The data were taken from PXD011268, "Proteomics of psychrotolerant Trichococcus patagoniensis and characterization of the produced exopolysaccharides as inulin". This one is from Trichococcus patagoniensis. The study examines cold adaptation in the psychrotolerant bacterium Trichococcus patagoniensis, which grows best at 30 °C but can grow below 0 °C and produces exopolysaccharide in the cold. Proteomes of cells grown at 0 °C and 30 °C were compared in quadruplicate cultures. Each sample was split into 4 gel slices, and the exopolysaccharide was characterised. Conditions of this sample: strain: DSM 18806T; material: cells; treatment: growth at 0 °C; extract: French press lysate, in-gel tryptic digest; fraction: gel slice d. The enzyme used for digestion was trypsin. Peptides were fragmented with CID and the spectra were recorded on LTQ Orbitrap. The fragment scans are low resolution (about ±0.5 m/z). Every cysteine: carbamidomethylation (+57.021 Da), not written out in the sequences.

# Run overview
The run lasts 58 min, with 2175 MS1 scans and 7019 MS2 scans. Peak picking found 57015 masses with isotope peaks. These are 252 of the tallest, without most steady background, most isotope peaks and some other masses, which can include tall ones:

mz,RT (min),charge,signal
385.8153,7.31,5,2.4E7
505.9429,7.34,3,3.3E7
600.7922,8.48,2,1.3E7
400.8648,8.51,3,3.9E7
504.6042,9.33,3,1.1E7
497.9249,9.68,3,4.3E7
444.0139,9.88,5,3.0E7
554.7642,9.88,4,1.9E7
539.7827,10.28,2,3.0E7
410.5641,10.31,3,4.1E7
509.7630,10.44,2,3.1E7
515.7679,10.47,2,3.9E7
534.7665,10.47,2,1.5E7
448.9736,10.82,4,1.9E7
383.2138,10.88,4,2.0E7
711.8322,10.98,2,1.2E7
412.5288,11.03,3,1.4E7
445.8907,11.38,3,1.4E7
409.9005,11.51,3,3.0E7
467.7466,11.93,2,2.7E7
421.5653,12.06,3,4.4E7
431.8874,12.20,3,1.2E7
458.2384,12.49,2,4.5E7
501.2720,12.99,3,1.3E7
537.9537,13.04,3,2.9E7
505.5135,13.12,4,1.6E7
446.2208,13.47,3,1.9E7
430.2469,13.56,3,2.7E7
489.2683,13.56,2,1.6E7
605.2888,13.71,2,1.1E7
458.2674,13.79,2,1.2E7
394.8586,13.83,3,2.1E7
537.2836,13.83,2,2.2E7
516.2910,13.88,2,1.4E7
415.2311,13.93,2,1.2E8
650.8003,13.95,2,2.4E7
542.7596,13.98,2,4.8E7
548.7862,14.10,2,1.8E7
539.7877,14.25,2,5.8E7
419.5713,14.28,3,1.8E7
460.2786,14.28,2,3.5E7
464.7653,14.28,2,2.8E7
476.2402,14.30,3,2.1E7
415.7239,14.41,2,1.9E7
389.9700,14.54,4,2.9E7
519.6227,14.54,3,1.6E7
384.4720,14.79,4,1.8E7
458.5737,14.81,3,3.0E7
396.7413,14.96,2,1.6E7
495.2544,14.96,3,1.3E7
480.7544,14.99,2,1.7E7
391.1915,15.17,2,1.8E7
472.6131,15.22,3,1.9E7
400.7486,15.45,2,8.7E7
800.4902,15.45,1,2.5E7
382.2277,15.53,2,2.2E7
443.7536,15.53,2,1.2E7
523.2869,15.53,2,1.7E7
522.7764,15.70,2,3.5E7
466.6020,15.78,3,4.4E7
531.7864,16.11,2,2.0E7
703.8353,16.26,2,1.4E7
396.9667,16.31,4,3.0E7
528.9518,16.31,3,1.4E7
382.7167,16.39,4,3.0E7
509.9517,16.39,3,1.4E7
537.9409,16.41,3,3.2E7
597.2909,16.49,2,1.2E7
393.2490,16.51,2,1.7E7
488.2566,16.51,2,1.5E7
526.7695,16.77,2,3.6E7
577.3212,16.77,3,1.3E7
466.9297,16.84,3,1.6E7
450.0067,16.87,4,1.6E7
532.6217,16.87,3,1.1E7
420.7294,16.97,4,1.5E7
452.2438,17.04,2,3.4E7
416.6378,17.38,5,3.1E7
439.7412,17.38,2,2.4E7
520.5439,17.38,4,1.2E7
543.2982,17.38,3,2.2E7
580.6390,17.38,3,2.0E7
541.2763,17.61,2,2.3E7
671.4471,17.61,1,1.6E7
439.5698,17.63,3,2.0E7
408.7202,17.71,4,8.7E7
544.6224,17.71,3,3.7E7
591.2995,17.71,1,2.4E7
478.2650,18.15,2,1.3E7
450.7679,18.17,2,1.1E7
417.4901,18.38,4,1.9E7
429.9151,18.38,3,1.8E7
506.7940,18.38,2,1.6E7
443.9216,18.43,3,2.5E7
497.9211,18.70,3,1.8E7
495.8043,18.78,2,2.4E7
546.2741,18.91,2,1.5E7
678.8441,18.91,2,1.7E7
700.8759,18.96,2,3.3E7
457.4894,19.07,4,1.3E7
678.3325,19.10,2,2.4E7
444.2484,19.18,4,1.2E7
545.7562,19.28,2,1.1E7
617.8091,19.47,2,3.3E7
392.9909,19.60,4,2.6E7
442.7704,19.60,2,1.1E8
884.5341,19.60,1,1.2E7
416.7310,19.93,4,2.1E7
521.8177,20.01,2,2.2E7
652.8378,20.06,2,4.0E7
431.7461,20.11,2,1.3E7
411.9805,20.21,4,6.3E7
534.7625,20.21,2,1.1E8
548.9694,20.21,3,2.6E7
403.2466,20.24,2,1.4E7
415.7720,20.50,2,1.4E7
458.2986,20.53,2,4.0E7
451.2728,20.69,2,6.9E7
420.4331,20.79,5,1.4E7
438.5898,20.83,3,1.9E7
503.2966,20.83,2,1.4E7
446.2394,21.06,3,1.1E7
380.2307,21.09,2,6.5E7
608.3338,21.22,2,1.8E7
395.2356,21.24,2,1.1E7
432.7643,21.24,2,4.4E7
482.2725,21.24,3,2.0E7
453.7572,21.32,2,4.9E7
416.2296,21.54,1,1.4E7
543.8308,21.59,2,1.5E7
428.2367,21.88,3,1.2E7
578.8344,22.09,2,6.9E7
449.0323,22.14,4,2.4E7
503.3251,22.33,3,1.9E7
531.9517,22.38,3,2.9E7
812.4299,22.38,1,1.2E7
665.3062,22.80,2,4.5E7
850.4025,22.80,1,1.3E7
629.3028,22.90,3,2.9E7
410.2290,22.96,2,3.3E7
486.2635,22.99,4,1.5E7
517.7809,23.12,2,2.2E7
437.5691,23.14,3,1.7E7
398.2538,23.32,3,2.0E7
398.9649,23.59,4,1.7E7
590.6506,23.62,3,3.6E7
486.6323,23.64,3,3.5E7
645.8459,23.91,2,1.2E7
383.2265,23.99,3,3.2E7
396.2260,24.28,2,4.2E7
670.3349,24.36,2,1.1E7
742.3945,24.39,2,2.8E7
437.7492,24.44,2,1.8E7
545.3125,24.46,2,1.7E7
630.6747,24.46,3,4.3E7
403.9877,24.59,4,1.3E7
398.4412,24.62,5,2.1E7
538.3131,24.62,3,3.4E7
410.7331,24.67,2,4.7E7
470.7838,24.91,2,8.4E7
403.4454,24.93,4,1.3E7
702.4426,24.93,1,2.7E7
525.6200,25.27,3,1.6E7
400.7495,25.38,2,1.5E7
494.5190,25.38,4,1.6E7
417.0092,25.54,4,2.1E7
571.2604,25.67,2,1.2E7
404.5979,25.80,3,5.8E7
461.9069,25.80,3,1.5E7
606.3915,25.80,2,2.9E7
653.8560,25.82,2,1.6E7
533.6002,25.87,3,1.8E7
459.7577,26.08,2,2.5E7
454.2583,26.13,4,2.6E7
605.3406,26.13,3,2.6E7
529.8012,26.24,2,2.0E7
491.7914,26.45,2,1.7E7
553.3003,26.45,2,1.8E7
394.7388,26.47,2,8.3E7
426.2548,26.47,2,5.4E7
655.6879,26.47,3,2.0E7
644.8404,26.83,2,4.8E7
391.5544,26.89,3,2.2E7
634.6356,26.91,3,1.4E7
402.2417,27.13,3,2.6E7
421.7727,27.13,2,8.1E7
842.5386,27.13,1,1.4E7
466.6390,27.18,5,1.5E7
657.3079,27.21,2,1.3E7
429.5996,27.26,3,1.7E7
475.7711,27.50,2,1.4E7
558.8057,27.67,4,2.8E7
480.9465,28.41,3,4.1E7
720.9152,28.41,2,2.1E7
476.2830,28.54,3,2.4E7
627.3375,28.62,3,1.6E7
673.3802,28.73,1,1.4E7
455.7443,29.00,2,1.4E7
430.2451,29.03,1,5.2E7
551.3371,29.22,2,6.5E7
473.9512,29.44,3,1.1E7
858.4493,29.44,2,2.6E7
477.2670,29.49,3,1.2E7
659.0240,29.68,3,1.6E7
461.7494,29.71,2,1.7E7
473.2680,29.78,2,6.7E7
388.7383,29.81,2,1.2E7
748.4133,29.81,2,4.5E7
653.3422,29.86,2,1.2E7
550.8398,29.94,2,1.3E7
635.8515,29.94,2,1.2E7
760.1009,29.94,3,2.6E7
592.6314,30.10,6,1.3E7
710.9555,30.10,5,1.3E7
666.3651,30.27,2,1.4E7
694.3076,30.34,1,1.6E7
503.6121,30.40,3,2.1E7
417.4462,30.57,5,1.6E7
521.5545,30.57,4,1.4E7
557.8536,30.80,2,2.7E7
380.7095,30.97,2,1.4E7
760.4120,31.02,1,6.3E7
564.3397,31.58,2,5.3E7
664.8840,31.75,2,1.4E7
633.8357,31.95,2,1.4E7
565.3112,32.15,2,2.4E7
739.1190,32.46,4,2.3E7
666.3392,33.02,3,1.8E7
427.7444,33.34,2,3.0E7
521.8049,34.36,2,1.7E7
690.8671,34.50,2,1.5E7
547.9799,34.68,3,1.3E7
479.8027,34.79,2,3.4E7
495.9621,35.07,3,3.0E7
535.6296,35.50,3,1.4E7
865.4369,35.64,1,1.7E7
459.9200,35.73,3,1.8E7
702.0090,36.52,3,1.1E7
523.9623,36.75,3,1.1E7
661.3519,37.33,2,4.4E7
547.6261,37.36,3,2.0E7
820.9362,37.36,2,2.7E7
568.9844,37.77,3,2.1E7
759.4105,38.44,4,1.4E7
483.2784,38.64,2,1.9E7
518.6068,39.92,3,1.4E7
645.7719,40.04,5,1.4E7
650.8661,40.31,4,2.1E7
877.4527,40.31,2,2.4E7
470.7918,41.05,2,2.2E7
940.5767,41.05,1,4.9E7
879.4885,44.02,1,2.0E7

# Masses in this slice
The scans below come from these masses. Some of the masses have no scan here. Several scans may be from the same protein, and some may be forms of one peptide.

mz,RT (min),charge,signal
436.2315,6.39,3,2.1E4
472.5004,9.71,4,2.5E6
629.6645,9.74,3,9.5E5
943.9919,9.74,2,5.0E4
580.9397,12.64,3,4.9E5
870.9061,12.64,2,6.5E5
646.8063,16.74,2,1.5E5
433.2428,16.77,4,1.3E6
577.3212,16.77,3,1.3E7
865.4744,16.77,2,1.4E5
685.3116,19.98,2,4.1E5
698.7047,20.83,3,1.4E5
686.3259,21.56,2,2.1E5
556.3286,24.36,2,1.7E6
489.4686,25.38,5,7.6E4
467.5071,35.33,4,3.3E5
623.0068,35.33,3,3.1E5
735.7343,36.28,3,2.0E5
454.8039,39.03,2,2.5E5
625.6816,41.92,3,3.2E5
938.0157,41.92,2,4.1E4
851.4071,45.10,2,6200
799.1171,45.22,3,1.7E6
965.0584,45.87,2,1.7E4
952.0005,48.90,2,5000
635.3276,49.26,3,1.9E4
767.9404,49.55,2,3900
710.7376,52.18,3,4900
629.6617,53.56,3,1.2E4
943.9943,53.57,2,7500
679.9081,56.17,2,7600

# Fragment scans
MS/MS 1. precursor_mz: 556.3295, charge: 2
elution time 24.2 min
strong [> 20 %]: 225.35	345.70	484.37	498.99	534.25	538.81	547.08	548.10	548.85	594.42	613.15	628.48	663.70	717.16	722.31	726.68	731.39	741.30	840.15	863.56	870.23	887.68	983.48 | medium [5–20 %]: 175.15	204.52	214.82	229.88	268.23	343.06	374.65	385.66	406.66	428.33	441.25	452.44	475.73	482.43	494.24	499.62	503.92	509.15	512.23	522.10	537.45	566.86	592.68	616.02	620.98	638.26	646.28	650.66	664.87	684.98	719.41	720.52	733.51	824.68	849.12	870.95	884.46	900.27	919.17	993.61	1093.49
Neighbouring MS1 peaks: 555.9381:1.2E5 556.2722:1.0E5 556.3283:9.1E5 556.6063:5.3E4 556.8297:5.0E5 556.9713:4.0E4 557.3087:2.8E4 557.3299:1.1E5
Fragment annotation:
175.15,y1
498.99,y4
628.48,y5
741.30,y6
870.23,y7
983.48,y8
484.37,b4
613.15,b5
343.06,a3
547.08,precursor-H2O 2+
Hits:
* KIELENPIR [99%]
Protein: Large ribosomal subunit protein bL9 (rplI, A0A2T5III4)

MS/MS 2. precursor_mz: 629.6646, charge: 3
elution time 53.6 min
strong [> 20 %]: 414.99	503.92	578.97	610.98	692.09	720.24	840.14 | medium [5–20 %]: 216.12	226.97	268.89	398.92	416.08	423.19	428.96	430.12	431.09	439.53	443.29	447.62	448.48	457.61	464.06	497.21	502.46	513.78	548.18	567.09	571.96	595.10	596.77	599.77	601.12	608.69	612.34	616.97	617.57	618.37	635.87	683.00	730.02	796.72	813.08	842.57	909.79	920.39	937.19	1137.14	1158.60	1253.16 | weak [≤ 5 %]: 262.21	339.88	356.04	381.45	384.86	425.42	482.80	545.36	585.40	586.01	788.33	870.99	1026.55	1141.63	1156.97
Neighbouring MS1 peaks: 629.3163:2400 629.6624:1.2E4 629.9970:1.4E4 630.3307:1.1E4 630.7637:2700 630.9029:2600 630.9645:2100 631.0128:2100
Fragment annotation:
616.97,y6
571.96,y11 2+
1026.55,b9
513.78,b9 2+
578.97,b10 2+
635.87,b11 2+
692.09,b12 2+
Hits:
* QWDTTLPLAMIIGNEGK [99%]
Protein: 23S rRNA (Guanosine2251-2'-O)-methyltransferase (C8U37_11167, A0A2T5IJJ1)

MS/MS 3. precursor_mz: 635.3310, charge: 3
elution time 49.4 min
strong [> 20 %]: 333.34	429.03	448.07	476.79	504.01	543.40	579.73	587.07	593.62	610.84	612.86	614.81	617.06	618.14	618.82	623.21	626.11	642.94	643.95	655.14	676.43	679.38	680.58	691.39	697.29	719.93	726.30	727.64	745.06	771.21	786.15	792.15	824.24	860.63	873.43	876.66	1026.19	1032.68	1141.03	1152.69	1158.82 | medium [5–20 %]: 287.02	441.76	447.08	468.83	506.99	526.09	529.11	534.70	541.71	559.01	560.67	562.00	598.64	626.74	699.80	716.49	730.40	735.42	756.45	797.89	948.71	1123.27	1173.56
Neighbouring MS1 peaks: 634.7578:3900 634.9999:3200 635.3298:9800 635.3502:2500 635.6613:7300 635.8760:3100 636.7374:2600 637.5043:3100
Fragment annotation:
447.08,y4
504.01,y5
617.06,y6
730.40,y7
579.73,y11 2+
745.06,b6
1026.19,b9
1173.56,b10
587.07,b10 2+
643.95,b11 2+
786.15,b14 2+
429.03,y4-H2O
824.24,b7-H2O
691.39,b12-H2O 2+
287.02,a2
Hits:
* QWDTTLPLAM[Oxidation]IIGNEGK with an M+1 precursor [99%]
Protein: 23S rRNA (Guanosine2251-2'-O)-methyltransferase (C8U37_11167, A0A2T5IJJ1)

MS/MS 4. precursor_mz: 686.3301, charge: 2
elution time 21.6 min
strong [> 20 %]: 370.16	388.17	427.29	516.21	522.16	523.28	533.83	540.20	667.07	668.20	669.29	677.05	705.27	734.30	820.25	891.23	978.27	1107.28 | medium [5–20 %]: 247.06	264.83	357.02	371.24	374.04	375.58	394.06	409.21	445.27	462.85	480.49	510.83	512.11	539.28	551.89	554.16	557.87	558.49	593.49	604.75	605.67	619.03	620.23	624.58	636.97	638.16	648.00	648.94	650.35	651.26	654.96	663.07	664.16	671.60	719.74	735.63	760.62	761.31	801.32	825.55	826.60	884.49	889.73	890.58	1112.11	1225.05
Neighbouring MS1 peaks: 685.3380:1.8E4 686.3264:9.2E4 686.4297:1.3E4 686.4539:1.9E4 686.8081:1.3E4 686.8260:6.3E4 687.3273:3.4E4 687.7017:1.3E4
Fragment annotation:
374.04,y3
445.27,y4
705.27,y6
820.25,y7
891.23,y8
978.27,y9
1107.28,y10
554.16,y10 2+
604.75,y11 2+
264.83,b2
394.06,b3
551.89,b5
667.07,b6
1112.11,b10
357.02,y3-NH3
480.49,y9-H2O 2+
247.06,b2-H2O
462.85,b4-H2O
677.05,precursor-H2O 2+
Hits:
* YTESADPYANIK [99%]
Protein: Damage-control phosphatase ARMT1-like metal-binding domain-containing protein (C8U37_10849, A0A2T5IKY0)

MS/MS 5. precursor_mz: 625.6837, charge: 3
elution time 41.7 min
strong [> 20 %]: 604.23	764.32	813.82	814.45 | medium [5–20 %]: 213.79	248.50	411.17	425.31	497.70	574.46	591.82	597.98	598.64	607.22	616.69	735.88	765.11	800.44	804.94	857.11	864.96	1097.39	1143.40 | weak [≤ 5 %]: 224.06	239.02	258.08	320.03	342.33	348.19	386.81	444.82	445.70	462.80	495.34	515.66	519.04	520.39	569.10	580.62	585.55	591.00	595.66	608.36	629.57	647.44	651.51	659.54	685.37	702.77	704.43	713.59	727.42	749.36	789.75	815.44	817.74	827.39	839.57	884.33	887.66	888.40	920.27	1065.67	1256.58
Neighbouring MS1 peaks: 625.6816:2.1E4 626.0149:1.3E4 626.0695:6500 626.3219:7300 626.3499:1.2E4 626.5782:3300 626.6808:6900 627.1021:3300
Fragment annotation:
647.44,y5
888.40,y8
1256.58,y12
685.37,y13 2+
764.32,y15 2+
813.82,y16 2+
887.66,y17 2+
348.19,b3
864.96,b17 2+
804.94,y16-H2O 2+
735.88,b15 2+ or y14 2+
Hits:
* TM[Oxidation]VGTLLLAAAGLKNEEK [99%]
Protein: 33 kDa chaperonin (hslO, A0A2T5IPB4)

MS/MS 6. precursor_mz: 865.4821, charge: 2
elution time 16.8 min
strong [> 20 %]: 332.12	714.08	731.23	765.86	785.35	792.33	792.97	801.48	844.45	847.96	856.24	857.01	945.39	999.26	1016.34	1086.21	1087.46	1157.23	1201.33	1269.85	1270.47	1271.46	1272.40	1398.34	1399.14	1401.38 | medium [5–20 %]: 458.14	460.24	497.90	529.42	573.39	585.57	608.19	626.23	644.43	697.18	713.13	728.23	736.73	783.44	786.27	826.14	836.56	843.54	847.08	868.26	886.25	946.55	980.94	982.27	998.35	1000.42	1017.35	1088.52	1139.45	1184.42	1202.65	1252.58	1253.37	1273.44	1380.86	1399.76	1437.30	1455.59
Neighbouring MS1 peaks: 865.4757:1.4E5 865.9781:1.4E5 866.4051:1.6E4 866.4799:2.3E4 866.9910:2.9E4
Fragment annotation:
332.12,y3
460.24,y4
731.23,y7
844.45,y8
945.39,y9
1016.34,y10
1087.46,y11
1201.33,y12
1272.40,y13
1401.38,y14
765.86,y15 2+
801.48,y16 2+
458.14,b4
714.08,b7
785.35,b8
886.25,b9
999.26,b10
1086.21,b11
1157.23,b12
1270.47,b13
1398.34,b14
1455.59,b15
728.23,b15 2+
713.13,y7-H2O
826.14,y8-H2O
998.35,y10-H2O
1184.42,y12-NH3
697.18,b7-NH3
868.26,b9-H2O
982.27,b10-NH3
1139.45,b12-H2O
626.23,y6-H2O or b6-NH3
792.33,b16 2+ or y16-H2O 2+
856.24,precursor-H2O 2+
786.27,b8 isotope
946.55,y9 isotope
1000.42,b10 isotope
1017.35,y10 isotope
1088.52,y11 isotope
1271.46,b13 isotope
1273.44,y13 isotope
Hits:
* KAEEANAATISALKGQK [99%]
Protein: Large ribosomal subunit protein bL9 (rplI, A0A2T5III4)

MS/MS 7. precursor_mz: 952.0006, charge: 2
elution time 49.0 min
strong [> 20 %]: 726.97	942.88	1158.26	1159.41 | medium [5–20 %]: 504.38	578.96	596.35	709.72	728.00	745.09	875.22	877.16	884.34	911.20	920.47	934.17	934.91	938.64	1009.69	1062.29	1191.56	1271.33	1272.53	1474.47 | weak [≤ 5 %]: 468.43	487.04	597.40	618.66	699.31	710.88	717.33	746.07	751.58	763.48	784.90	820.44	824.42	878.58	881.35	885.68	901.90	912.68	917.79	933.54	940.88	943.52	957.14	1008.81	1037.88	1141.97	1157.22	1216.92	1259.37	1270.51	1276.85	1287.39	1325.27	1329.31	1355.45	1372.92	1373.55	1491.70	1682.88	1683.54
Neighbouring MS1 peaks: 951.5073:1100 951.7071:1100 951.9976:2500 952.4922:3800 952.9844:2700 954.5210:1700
Fragment annotation:
877.16,y8
1158.26,y11
1271.33,y12
745.09,b6
487.04,y5-NH3
1355.45,y13-NH3
726.97,b6-H2O
942.88,precursor-H2O 2+
746.07,b6 isotope
1159.41,y11 isotope
Hits:
* QWDTTLPLAM[Oxidation]IIGNEGK [90%]
Protein: 23S rRNA (Guanosine2251-2'-O)-methyltransferase (C8U37_11167, A0A2T5IJJ1)

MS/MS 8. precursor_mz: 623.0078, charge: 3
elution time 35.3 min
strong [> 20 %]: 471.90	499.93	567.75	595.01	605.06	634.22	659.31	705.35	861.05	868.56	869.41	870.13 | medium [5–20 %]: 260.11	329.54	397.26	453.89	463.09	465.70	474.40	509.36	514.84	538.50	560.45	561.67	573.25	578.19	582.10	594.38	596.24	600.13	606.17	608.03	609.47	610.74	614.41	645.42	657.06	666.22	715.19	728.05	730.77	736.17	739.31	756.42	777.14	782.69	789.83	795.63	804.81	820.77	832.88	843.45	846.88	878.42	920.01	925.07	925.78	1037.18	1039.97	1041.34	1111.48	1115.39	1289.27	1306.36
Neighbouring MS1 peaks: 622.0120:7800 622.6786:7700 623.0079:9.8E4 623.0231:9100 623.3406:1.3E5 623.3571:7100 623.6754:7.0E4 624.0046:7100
Fragment annotation:
260.11,y2
634.22,y5
705.35,y6
868.56,y7
1111.48,y10
777.14,y14 2+
870.13,y16 2+
756.42,b7
471.90,b9 2+
582.10,b11 2+
804.81,b15 2+
861.05,b16 2+ or y16-H2O 2+
Hits:
* KGEVKDVADGYANFLIK [99%]
Protein: Large ribosomal subunit protein bL9 (rplI, A0A2T5III4)

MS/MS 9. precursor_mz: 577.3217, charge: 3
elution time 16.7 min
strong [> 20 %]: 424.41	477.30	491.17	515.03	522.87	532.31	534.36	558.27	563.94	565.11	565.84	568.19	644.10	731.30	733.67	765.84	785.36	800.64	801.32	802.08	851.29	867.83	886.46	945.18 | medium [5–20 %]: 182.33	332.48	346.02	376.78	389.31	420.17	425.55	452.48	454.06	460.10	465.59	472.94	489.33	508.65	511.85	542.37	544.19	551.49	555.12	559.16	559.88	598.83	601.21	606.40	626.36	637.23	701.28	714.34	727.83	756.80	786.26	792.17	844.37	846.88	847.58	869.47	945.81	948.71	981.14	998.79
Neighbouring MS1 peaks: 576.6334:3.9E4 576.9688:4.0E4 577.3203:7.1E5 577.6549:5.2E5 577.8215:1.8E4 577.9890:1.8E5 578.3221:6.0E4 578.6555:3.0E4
Same neutral mass as scan 6, at another charge and at about the same time. Shared peaks include that scan's b8, b9, y4, y7, y8, y15 2+ and y16 2+.
Fragment annotation:
460.10,y4
644.10,y6
731.30,y7
844.37,y8
508.65,y10 2+
601.21,y12 2+
701.28,y14 2+
765.84,y15 2+
801.32,y16 2+
785.36,b8
886.46,b9
544.19,y11 2+ or b11 2+
714.34,b7 or y7-NH3
786.26,b8 isotope
Hits:
* KAEEANAATISALKGQK [99%]
Protein: Large ribosomal subunit protein bL9 (rplI, A0A2T5III4)

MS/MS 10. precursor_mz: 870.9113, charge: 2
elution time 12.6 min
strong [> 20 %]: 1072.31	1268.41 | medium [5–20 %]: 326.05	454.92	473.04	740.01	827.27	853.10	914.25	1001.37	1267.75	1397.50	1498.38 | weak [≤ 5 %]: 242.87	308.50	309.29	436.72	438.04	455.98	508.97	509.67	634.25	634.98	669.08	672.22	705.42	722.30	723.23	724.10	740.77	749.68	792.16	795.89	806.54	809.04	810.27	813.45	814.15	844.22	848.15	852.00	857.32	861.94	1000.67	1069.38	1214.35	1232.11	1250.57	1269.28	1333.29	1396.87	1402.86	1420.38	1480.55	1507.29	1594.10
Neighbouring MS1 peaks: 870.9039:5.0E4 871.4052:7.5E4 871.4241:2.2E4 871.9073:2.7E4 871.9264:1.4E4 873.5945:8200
Fragment annotation:
508.97,y5
672.22,y6
857.32,y8
914.25,y9
1001.37,y10
1072.31,y11
1268.41,y13
1397.50,y14
1498.38,y15
749.68,y15 2+
473.04,b4
669.08,b6
740.01,b7
827.27,b8
1069.38,b11
1333.29,b13
1250.57,y13-H2O
326.05,b3-H2O
454.92,b4-H2O
723.23,b7-NH3
809.04,b8-H2O
810.27,b8-NH3
861.94,precursor-H2O 2+
724.10,b7-NH3 isotope
1269.28,y13 isotope
Hits:
* NQTEPVASGGQYTSSSK [99%]
Protein: ATP phosphoribosyltransferase regulatory subunit (C8U37_12037, A0A2T5IDA1)

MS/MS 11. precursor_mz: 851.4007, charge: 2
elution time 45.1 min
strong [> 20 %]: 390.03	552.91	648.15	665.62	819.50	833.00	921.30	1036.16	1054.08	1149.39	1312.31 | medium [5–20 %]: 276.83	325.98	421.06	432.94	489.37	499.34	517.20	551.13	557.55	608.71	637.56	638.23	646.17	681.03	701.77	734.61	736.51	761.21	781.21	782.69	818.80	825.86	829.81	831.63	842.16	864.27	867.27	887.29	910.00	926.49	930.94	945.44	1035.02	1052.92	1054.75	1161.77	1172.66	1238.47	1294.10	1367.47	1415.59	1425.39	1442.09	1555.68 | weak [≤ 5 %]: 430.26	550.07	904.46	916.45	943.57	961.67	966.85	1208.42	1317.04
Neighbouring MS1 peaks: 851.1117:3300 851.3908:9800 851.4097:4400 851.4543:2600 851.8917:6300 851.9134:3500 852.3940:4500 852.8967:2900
Fragment annotation:
551.13,y4
648.15,y5
761.21,y6
921.30,y7
1036.16,y8
1149.39,y9
1312.31,y10
1425.39,y11
276.83,b2
390.03,b3
552.91,b4
781.21,b6
1054.08,b8
1555.68,b12
638.23,a5
842.16,precursor-H2O 2+
Hits:
* M[Oxidation]ELYLDCLPCMLK [99%]
Protein: Damage-control phosphatase ARMT1-like metal-binding domain-containing protein (C8U37_10849, A0A2T5IKY0)

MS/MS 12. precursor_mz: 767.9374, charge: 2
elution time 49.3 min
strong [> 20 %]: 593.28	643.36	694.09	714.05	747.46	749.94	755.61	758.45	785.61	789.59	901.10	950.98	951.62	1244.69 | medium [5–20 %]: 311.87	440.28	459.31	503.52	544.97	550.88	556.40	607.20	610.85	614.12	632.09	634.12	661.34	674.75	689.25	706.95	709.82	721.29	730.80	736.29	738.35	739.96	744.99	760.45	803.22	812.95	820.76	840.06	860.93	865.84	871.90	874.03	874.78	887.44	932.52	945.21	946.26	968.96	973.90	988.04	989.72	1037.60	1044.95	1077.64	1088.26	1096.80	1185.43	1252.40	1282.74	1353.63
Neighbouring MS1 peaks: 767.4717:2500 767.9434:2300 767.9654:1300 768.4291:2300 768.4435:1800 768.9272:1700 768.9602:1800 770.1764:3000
Fragment annotation:
874.78,y8
544.97,y10 2+
593.28,y11 2+
661.34,b6
758.45,b7
1244.69,b11
760.45,y7-NH3
643.36,b6-H2O
Hits:
* ADYPLTPIIFISGK [70%]
Protein: DNA-binding response OmpR family regulator (C8U37_103119, A0A2T5IPI3), if the peptide is right

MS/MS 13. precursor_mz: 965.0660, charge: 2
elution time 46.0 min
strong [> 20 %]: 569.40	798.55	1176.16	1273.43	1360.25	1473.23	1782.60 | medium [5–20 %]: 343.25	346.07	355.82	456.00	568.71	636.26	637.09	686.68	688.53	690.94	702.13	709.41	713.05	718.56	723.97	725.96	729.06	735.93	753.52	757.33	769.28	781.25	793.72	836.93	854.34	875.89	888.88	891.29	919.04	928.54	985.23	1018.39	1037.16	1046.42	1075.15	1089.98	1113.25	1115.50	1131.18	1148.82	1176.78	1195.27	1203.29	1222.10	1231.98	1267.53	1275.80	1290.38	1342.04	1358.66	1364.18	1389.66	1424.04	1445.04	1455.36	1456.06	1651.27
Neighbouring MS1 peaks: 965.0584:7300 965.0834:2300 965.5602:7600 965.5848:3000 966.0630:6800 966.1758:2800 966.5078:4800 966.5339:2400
Fragment annotation:
456.00,y4
569.40,y5
798.55,y7
1018.39,y9
1389.66,y13
753.52,b7
854.34,b8
1131.18,b11
1782.60,b17
781.25,y7-NH3
636.26,b6-H2O
637.09,b6-NH3
1113.25,b11-H2O
Hits:
* ALLLENVTGGYTQLPVIK [99%]
Protein: ABC-2 type transport system ATP-binding protein (C8U37_10140, A0A2T5IQV8)

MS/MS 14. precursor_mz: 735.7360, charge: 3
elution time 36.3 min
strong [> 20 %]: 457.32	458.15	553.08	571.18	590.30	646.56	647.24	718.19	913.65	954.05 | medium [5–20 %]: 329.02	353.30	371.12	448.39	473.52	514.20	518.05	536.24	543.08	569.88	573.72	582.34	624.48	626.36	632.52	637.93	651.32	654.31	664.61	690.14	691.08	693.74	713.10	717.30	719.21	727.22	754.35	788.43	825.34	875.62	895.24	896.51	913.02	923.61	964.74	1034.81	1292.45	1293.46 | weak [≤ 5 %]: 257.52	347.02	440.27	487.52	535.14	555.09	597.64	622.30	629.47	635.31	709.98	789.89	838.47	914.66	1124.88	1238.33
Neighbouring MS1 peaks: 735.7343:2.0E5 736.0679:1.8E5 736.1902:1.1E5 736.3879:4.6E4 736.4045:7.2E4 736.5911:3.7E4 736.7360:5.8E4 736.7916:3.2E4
Fragment annotation:
913.65,y9
457.32,y9 2+
626.36,y12 2+
825.34,b7
954.05,b8
590.30,b10 2+
1292.45,b11
646.56,b11 2+
838.47,b15 2+
727.22,y7-H2O
895.24,y9-H2O
637.93,b11-H2O 2+
914.66,y9 isotope
1293.46,b11 isotope
Hits:
* TNHIVLFEPQIPANTGNIAR [90%]
Protein: Putative tRNA (cytidine(34)-2'-O)-methyltransferase (C8U37_10128, A0A2T5IQV5)

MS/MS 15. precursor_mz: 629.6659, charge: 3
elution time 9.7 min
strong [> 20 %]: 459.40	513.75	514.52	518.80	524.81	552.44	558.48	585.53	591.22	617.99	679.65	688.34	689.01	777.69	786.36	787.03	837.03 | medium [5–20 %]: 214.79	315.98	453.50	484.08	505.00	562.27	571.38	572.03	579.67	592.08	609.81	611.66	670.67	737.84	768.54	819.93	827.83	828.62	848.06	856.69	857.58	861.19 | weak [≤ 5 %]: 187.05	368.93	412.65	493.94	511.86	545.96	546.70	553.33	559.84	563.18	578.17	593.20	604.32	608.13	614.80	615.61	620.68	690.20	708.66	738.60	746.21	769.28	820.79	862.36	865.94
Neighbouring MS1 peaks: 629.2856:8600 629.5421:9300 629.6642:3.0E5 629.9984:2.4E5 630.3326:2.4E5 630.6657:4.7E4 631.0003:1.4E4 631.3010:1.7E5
Fragment annotation:
609.81,y11 2+
787.03,y14 2+
513.75,b9 2+
571.38,b10 2+
786.36,b14 2+
562.27,b10-H2O 2+
Hits:
* AENPEQMLIDMVKAAVK [90%]
Protein: Triosephosphate isomerase (C8U37_11143, A0A2T5IJF8)

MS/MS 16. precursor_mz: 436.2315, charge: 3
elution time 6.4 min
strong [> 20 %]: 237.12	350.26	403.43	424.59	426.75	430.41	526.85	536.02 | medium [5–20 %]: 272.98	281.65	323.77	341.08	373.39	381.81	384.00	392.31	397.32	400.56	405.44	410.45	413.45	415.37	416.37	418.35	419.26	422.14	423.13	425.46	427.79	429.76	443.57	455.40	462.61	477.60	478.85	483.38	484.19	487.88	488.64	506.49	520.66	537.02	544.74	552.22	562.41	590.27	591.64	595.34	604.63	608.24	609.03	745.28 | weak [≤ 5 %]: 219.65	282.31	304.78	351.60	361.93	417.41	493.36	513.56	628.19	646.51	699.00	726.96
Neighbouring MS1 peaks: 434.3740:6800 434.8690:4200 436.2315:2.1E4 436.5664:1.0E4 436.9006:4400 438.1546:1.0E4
Fragment annotation:
562.41,y4
281.65,y4 2+
350.26,y5 2+
536.02,y8 2+
604.63,y9 2+
403.43,y9 3+
237.12,b2
493.36,b4
608.24,b5
304.78,b5 2+
745.28,b6
373.39,b6 2+
526.85,y8-H2O 2+
430.41,precursor-H2O 3+
Hits:
* VHKKDHHSYR [90%]
Protein: Small ribosomal subunit protein uS15 (rpsO, A0A2T5IRE1)

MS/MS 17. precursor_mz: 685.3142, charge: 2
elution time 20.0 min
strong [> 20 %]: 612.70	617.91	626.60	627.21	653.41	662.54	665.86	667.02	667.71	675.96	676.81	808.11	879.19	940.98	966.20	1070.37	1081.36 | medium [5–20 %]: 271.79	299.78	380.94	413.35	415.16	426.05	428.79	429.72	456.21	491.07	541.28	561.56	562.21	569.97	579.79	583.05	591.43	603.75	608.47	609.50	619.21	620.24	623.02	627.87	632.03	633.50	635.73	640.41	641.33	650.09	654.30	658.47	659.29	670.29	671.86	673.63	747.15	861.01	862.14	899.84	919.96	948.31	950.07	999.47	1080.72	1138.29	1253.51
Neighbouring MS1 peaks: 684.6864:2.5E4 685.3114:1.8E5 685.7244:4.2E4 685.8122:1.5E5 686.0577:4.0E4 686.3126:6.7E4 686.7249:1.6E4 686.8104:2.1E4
Fragment annotation:
491.07,y5
562.21,y6
747.15,y8
862.14,y9
999.47,y10
1070.37,y11
299.78,b2
623.02,b5
808.11,b7
879.19,b8
966.20,b9
1081.36,b10
541.28,b10 2+
1138.29,b11
626.60,b12 2+
948.31,b9-H2O
675.96,precursor-H2O 2+
Hits:
* WLAHDGQASDGNV [99%]
Protein: DUF1349 domain-containing protein (C8U37_11290, A0A2T5IJ10)

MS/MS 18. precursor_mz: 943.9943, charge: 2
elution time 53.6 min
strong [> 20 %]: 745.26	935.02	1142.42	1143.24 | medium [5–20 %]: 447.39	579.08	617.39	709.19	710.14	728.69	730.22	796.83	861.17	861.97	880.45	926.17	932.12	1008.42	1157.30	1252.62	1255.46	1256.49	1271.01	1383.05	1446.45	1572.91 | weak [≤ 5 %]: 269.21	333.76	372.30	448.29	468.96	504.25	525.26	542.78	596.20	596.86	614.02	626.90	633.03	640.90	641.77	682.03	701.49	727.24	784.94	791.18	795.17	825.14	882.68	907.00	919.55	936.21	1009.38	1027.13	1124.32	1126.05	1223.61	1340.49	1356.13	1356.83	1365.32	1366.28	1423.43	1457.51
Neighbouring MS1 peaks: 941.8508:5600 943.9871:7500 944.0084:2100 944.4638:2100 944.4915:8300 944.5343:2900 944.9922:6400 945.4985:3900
Relative to scan 7, this peptide measures about 16.01 Da lighter. Shared peaks include that scan's b6. Shifted by that mass: that scan's y8 to 861.17, y11 to 1142.42, y12 to 1255.46.
Fragment annotation:
504.25,y5
617.39,y6
730.22,y7
861.17,y8
932.12,y9
1142.42,y11
1255.46,y12
1457.51,y14
745.26,b6
1157.30,b10
1124.32,y11-H2O
614.02,b5-H2O
727.24,b6-H2O
825.14,b7-NH3
1008.42,b9-H2O
1252.62,b11-H2O
1423.43,b13-NH3
935.02,precursor-H2O 2+
861.97,y8 isotope
1143.24,y11 isotope
1256.49,y12 isotope
Hits:
* QWDTTLPLAMIIGNEGK [99%]
Protein: 23S rRNA (Guanosine2251-2'-O)-methyltransferase (C8U37_11167, A0A2T5IJJ1)

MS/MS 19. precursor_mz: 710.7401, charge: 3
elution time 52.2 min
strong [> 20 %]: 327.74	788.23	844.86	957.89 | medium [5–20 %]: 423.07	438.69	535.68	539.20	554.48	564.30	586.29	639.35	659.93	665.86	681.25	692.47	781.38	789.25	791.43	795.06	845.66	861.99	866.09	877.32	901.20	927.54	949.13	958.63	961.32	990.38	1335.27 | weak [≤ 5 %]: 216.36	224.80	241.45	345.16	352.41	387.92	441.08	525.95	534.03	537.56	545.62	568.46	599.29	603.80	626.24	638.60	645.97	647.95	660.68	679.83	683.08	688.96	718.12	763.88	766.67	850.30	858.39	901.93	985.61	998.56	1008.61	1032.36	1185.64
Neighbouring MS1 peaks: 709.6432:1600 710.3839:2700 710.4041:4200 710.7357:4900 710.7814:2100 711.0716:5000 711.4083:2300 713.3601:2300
Fragment annotation:
788.23,y15 2+
844.86,y16 2+
901.20,y17 2+
957.89,y18 2+
639.35,y18 3+
554.48,b5
949.13,y18-H2O 2+
877.32,b17-H2O 2+ or b17-NH3 2+
Hits:
* TILIIGDNAGEAVFDKLLAR with an M+1 precursor [85%]
Protein: Damage-control phosphatase ARMT1-like metal-binding domain-containing protein (C8U37_10849, A0A2T5IKY0)

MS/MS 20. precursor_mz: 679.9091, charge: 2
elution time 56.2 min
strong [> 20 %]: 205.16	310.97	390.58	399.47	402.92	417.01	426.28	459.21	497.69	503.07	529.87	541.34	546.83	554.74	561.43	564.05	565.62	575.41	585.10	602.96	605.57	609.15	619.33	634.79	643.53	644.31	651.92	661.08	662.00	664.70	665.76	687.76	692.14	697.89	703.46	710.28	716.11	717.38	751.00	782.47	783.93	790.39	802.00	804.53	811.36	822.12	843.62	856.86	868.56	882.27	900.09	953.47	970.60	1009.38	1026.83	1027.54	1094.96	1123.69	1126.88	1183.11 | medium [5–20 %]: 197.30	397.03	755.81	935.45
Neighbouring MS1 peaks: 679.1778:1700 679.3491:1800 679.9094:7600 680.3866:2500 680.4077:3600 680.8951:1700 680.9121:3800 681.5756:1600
Fragment annotation:
459.21,y5
643.53,y7
970.60,y10
1027.54,y11
564.05,y12 2+
602.96,b6
716.11,b7
585.10,b6-H2O
Hits:
* TMVGTLLLAAAGLK [99%]
Protein: 33 kDa chaperonin (hslO, A0A2T5IPB4)

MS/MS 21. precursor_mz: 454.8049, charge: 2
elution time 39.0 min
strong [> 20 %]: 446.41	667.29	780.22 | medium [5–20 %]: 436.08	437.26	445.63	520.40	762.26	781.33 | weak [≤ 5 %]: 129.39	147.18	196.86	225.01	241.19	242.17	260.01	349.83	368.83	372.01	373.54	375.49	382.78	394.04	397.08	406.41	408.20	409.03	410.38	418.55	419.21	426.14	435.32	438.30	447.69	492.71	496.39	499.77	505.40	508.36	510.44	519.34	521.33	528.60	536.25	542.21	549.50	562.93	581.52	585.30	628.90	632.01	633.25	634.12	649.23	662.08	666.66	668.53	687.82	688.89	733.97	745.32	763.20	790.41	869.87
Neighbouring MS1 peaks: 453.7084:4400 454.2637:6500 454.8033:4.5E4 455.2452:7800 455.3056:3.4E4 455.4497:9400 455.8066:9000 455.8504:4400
Fragment annotation:
147.18,y1
520.40,y4
667.29,y5
780.22,y6
649.23,b5
762.26,b6
372.01,b3-NH3
519.34,b4-NH3
445.63,precursor-H2O 2+
521.33,y4 isotope
763.20,b6 isotope
781.33,y6 isotope
Hits:
* KIFFLLK [99%]
Protein: Damage-control phosphatase ARMT1-like metal-binding domain-containing protein (C8U37_10849, A0A2T5IKY0)

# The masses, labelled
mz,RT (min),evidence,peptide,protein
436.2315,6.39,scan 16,VHKKDHHSYR,rpsO
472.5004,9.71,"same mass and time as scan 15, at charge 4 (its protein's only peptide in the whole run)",AENPEQMLIDMVKAAVK,Triosephosphate isomerase (A0A2T5IJF8) (rests on one peptide)
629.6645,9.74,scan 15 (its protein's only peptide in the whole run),AENPEQMLIDMVKAAVK,Triosephosphate isomerase (A0A2T5IJF8) (rests on one peptide)
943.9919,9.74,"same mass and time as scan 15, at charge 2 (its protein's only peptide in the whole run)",AENPEQMLIDMVKAAVK,Triosephosphate isomerase (A0A2T5IJF8) (rests on one peptide)
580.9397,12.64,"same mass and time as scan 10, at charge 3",NQTEPVASGGQYTSSSK,ATP phosphoribosyltransferase regulatory subunit (A0A2T5IDA1)
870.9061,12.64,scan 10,NQTEPVASGGQYTSSSK,ATP phosphoribosyltransferase regulatory subunit (A0A2T5IDA1)
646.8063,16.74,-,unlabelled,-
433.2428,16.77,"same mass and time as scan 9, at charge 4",KAEEANAATISALKGQK,rplI
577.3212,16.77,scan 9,KAEEANAATISALKGQK,rplI
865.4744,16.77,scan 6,KAEEANAATISALKGQK,rplI
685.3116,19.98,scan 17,WLAHDGQASDGNV,DUF1349 domain-containing protein (A0A2T5IJ10)
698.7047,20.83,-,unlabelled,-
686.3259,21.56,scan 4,YTESADPYANIK,Damage-control phosphatase ARMT1-like metal-binding domain-containing protein (A0A2T5IKY0)
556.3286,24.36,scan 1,KIELENPIR,rplI
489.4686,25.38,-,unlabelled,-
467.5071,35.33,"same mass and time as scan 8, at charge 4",KGEVKDVADGYANFLIK,rplI
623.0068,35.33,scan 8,KGEVKDVADGYANFLIK,rplI
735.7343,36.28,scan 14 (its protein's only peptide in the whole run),TNHIVLFEPQIPANTGNIAR,Putative tRNA (cytidine(34)-2'-O)-methyltransferase (A0A2T5IQV5) (rests on one peptide)
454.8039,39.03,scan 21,KIFFLLK,Damage-control phosphatase ARMT1-like metal-binding domain-containing protein (A0A2T5IKY0)
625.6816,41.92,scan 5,TM[Oxidation]VGTLLLAAAGLKNEEK,hslO
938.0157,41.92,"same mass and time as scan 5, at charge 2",TM[Oxidation]VGTLLLAAAGLKNEEK,hslO
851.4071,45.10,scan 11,M[Oxidation]ELYLDCLPCMLK,Damage-control phosphatase ARMT1-like metal-binding domain-containing protein (A0A2T5IKY0)
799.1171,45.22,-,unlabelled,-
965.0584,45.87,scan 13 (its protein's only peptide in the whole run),ALLLENVTGGYTQLPVIK,ABC-2 type transport system ATP-binding protein (A0A2T5IQV8) (rests on one peptide)
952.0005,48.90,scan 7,QWDTTLPLAM[Oxidation]IIGNEGK,23S rRNA (Guanosine2251-2'-O)-methyltransferase (A0A2T5IJJ1)
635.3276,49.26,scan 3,QWDTTLPLAM[Oxidation]IIGNEGK with an M+1 precursor,23S rRNA (Guanosine2251-2'-O)-methyltransferase (A0A2T5IJJ1)
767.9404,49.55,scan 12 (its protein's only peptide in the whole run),ADYPLTPIIFISGK (uncertain),"DNA-binding response OmpR family regulator (A0A2T5IPI3), if the peptide is right (rests on one peptide)"
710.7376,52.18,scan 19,TILIIGDNAGEAVFDKLLAR with an M+1 precursor,Damage-control phosphatase ARMT1-like metal-binding domain-containing protein (A0A2T5IKY0)
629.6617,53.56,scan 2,QWDTTLPLAMIIGNEGK,23S rRNA (Guanosine2251-2'-O)-methyltransferase (A0A2T5IJJ1)
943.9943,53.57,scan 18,QWDTTLPLAMIIGNEGK,23S rRNA (Guanosine2251-2'-O)-methyltransferase (A0A2T5IJJ1)
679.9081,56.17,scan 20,TMVGTLLLAAAGLK,hslO

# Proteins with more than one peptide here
- Scans 1, 6, 8 and 9: 3 peptides of Large ribosomal subunit protein bL9 (rplI, A0A2T5III4). These scans cover residues 15-31, 34-50 and 115-123 of its 149 residues.
- Scans 4, 11, 19 and 21: 4 peptides of Damage-control phosphatase ARMT1-like metal-binding domain-containing protein (C8U37_10849, A0A2T5IKY0). These scans cover residues 1-13, 63-74, 151-170 and 253-259 of its 289 residues.
- Scans 5 and 20: 2 peptides of 33 kDa chaperonin (hslO, A0A2T5IPB4). These scans cover residues 46-63 of its 300 residues.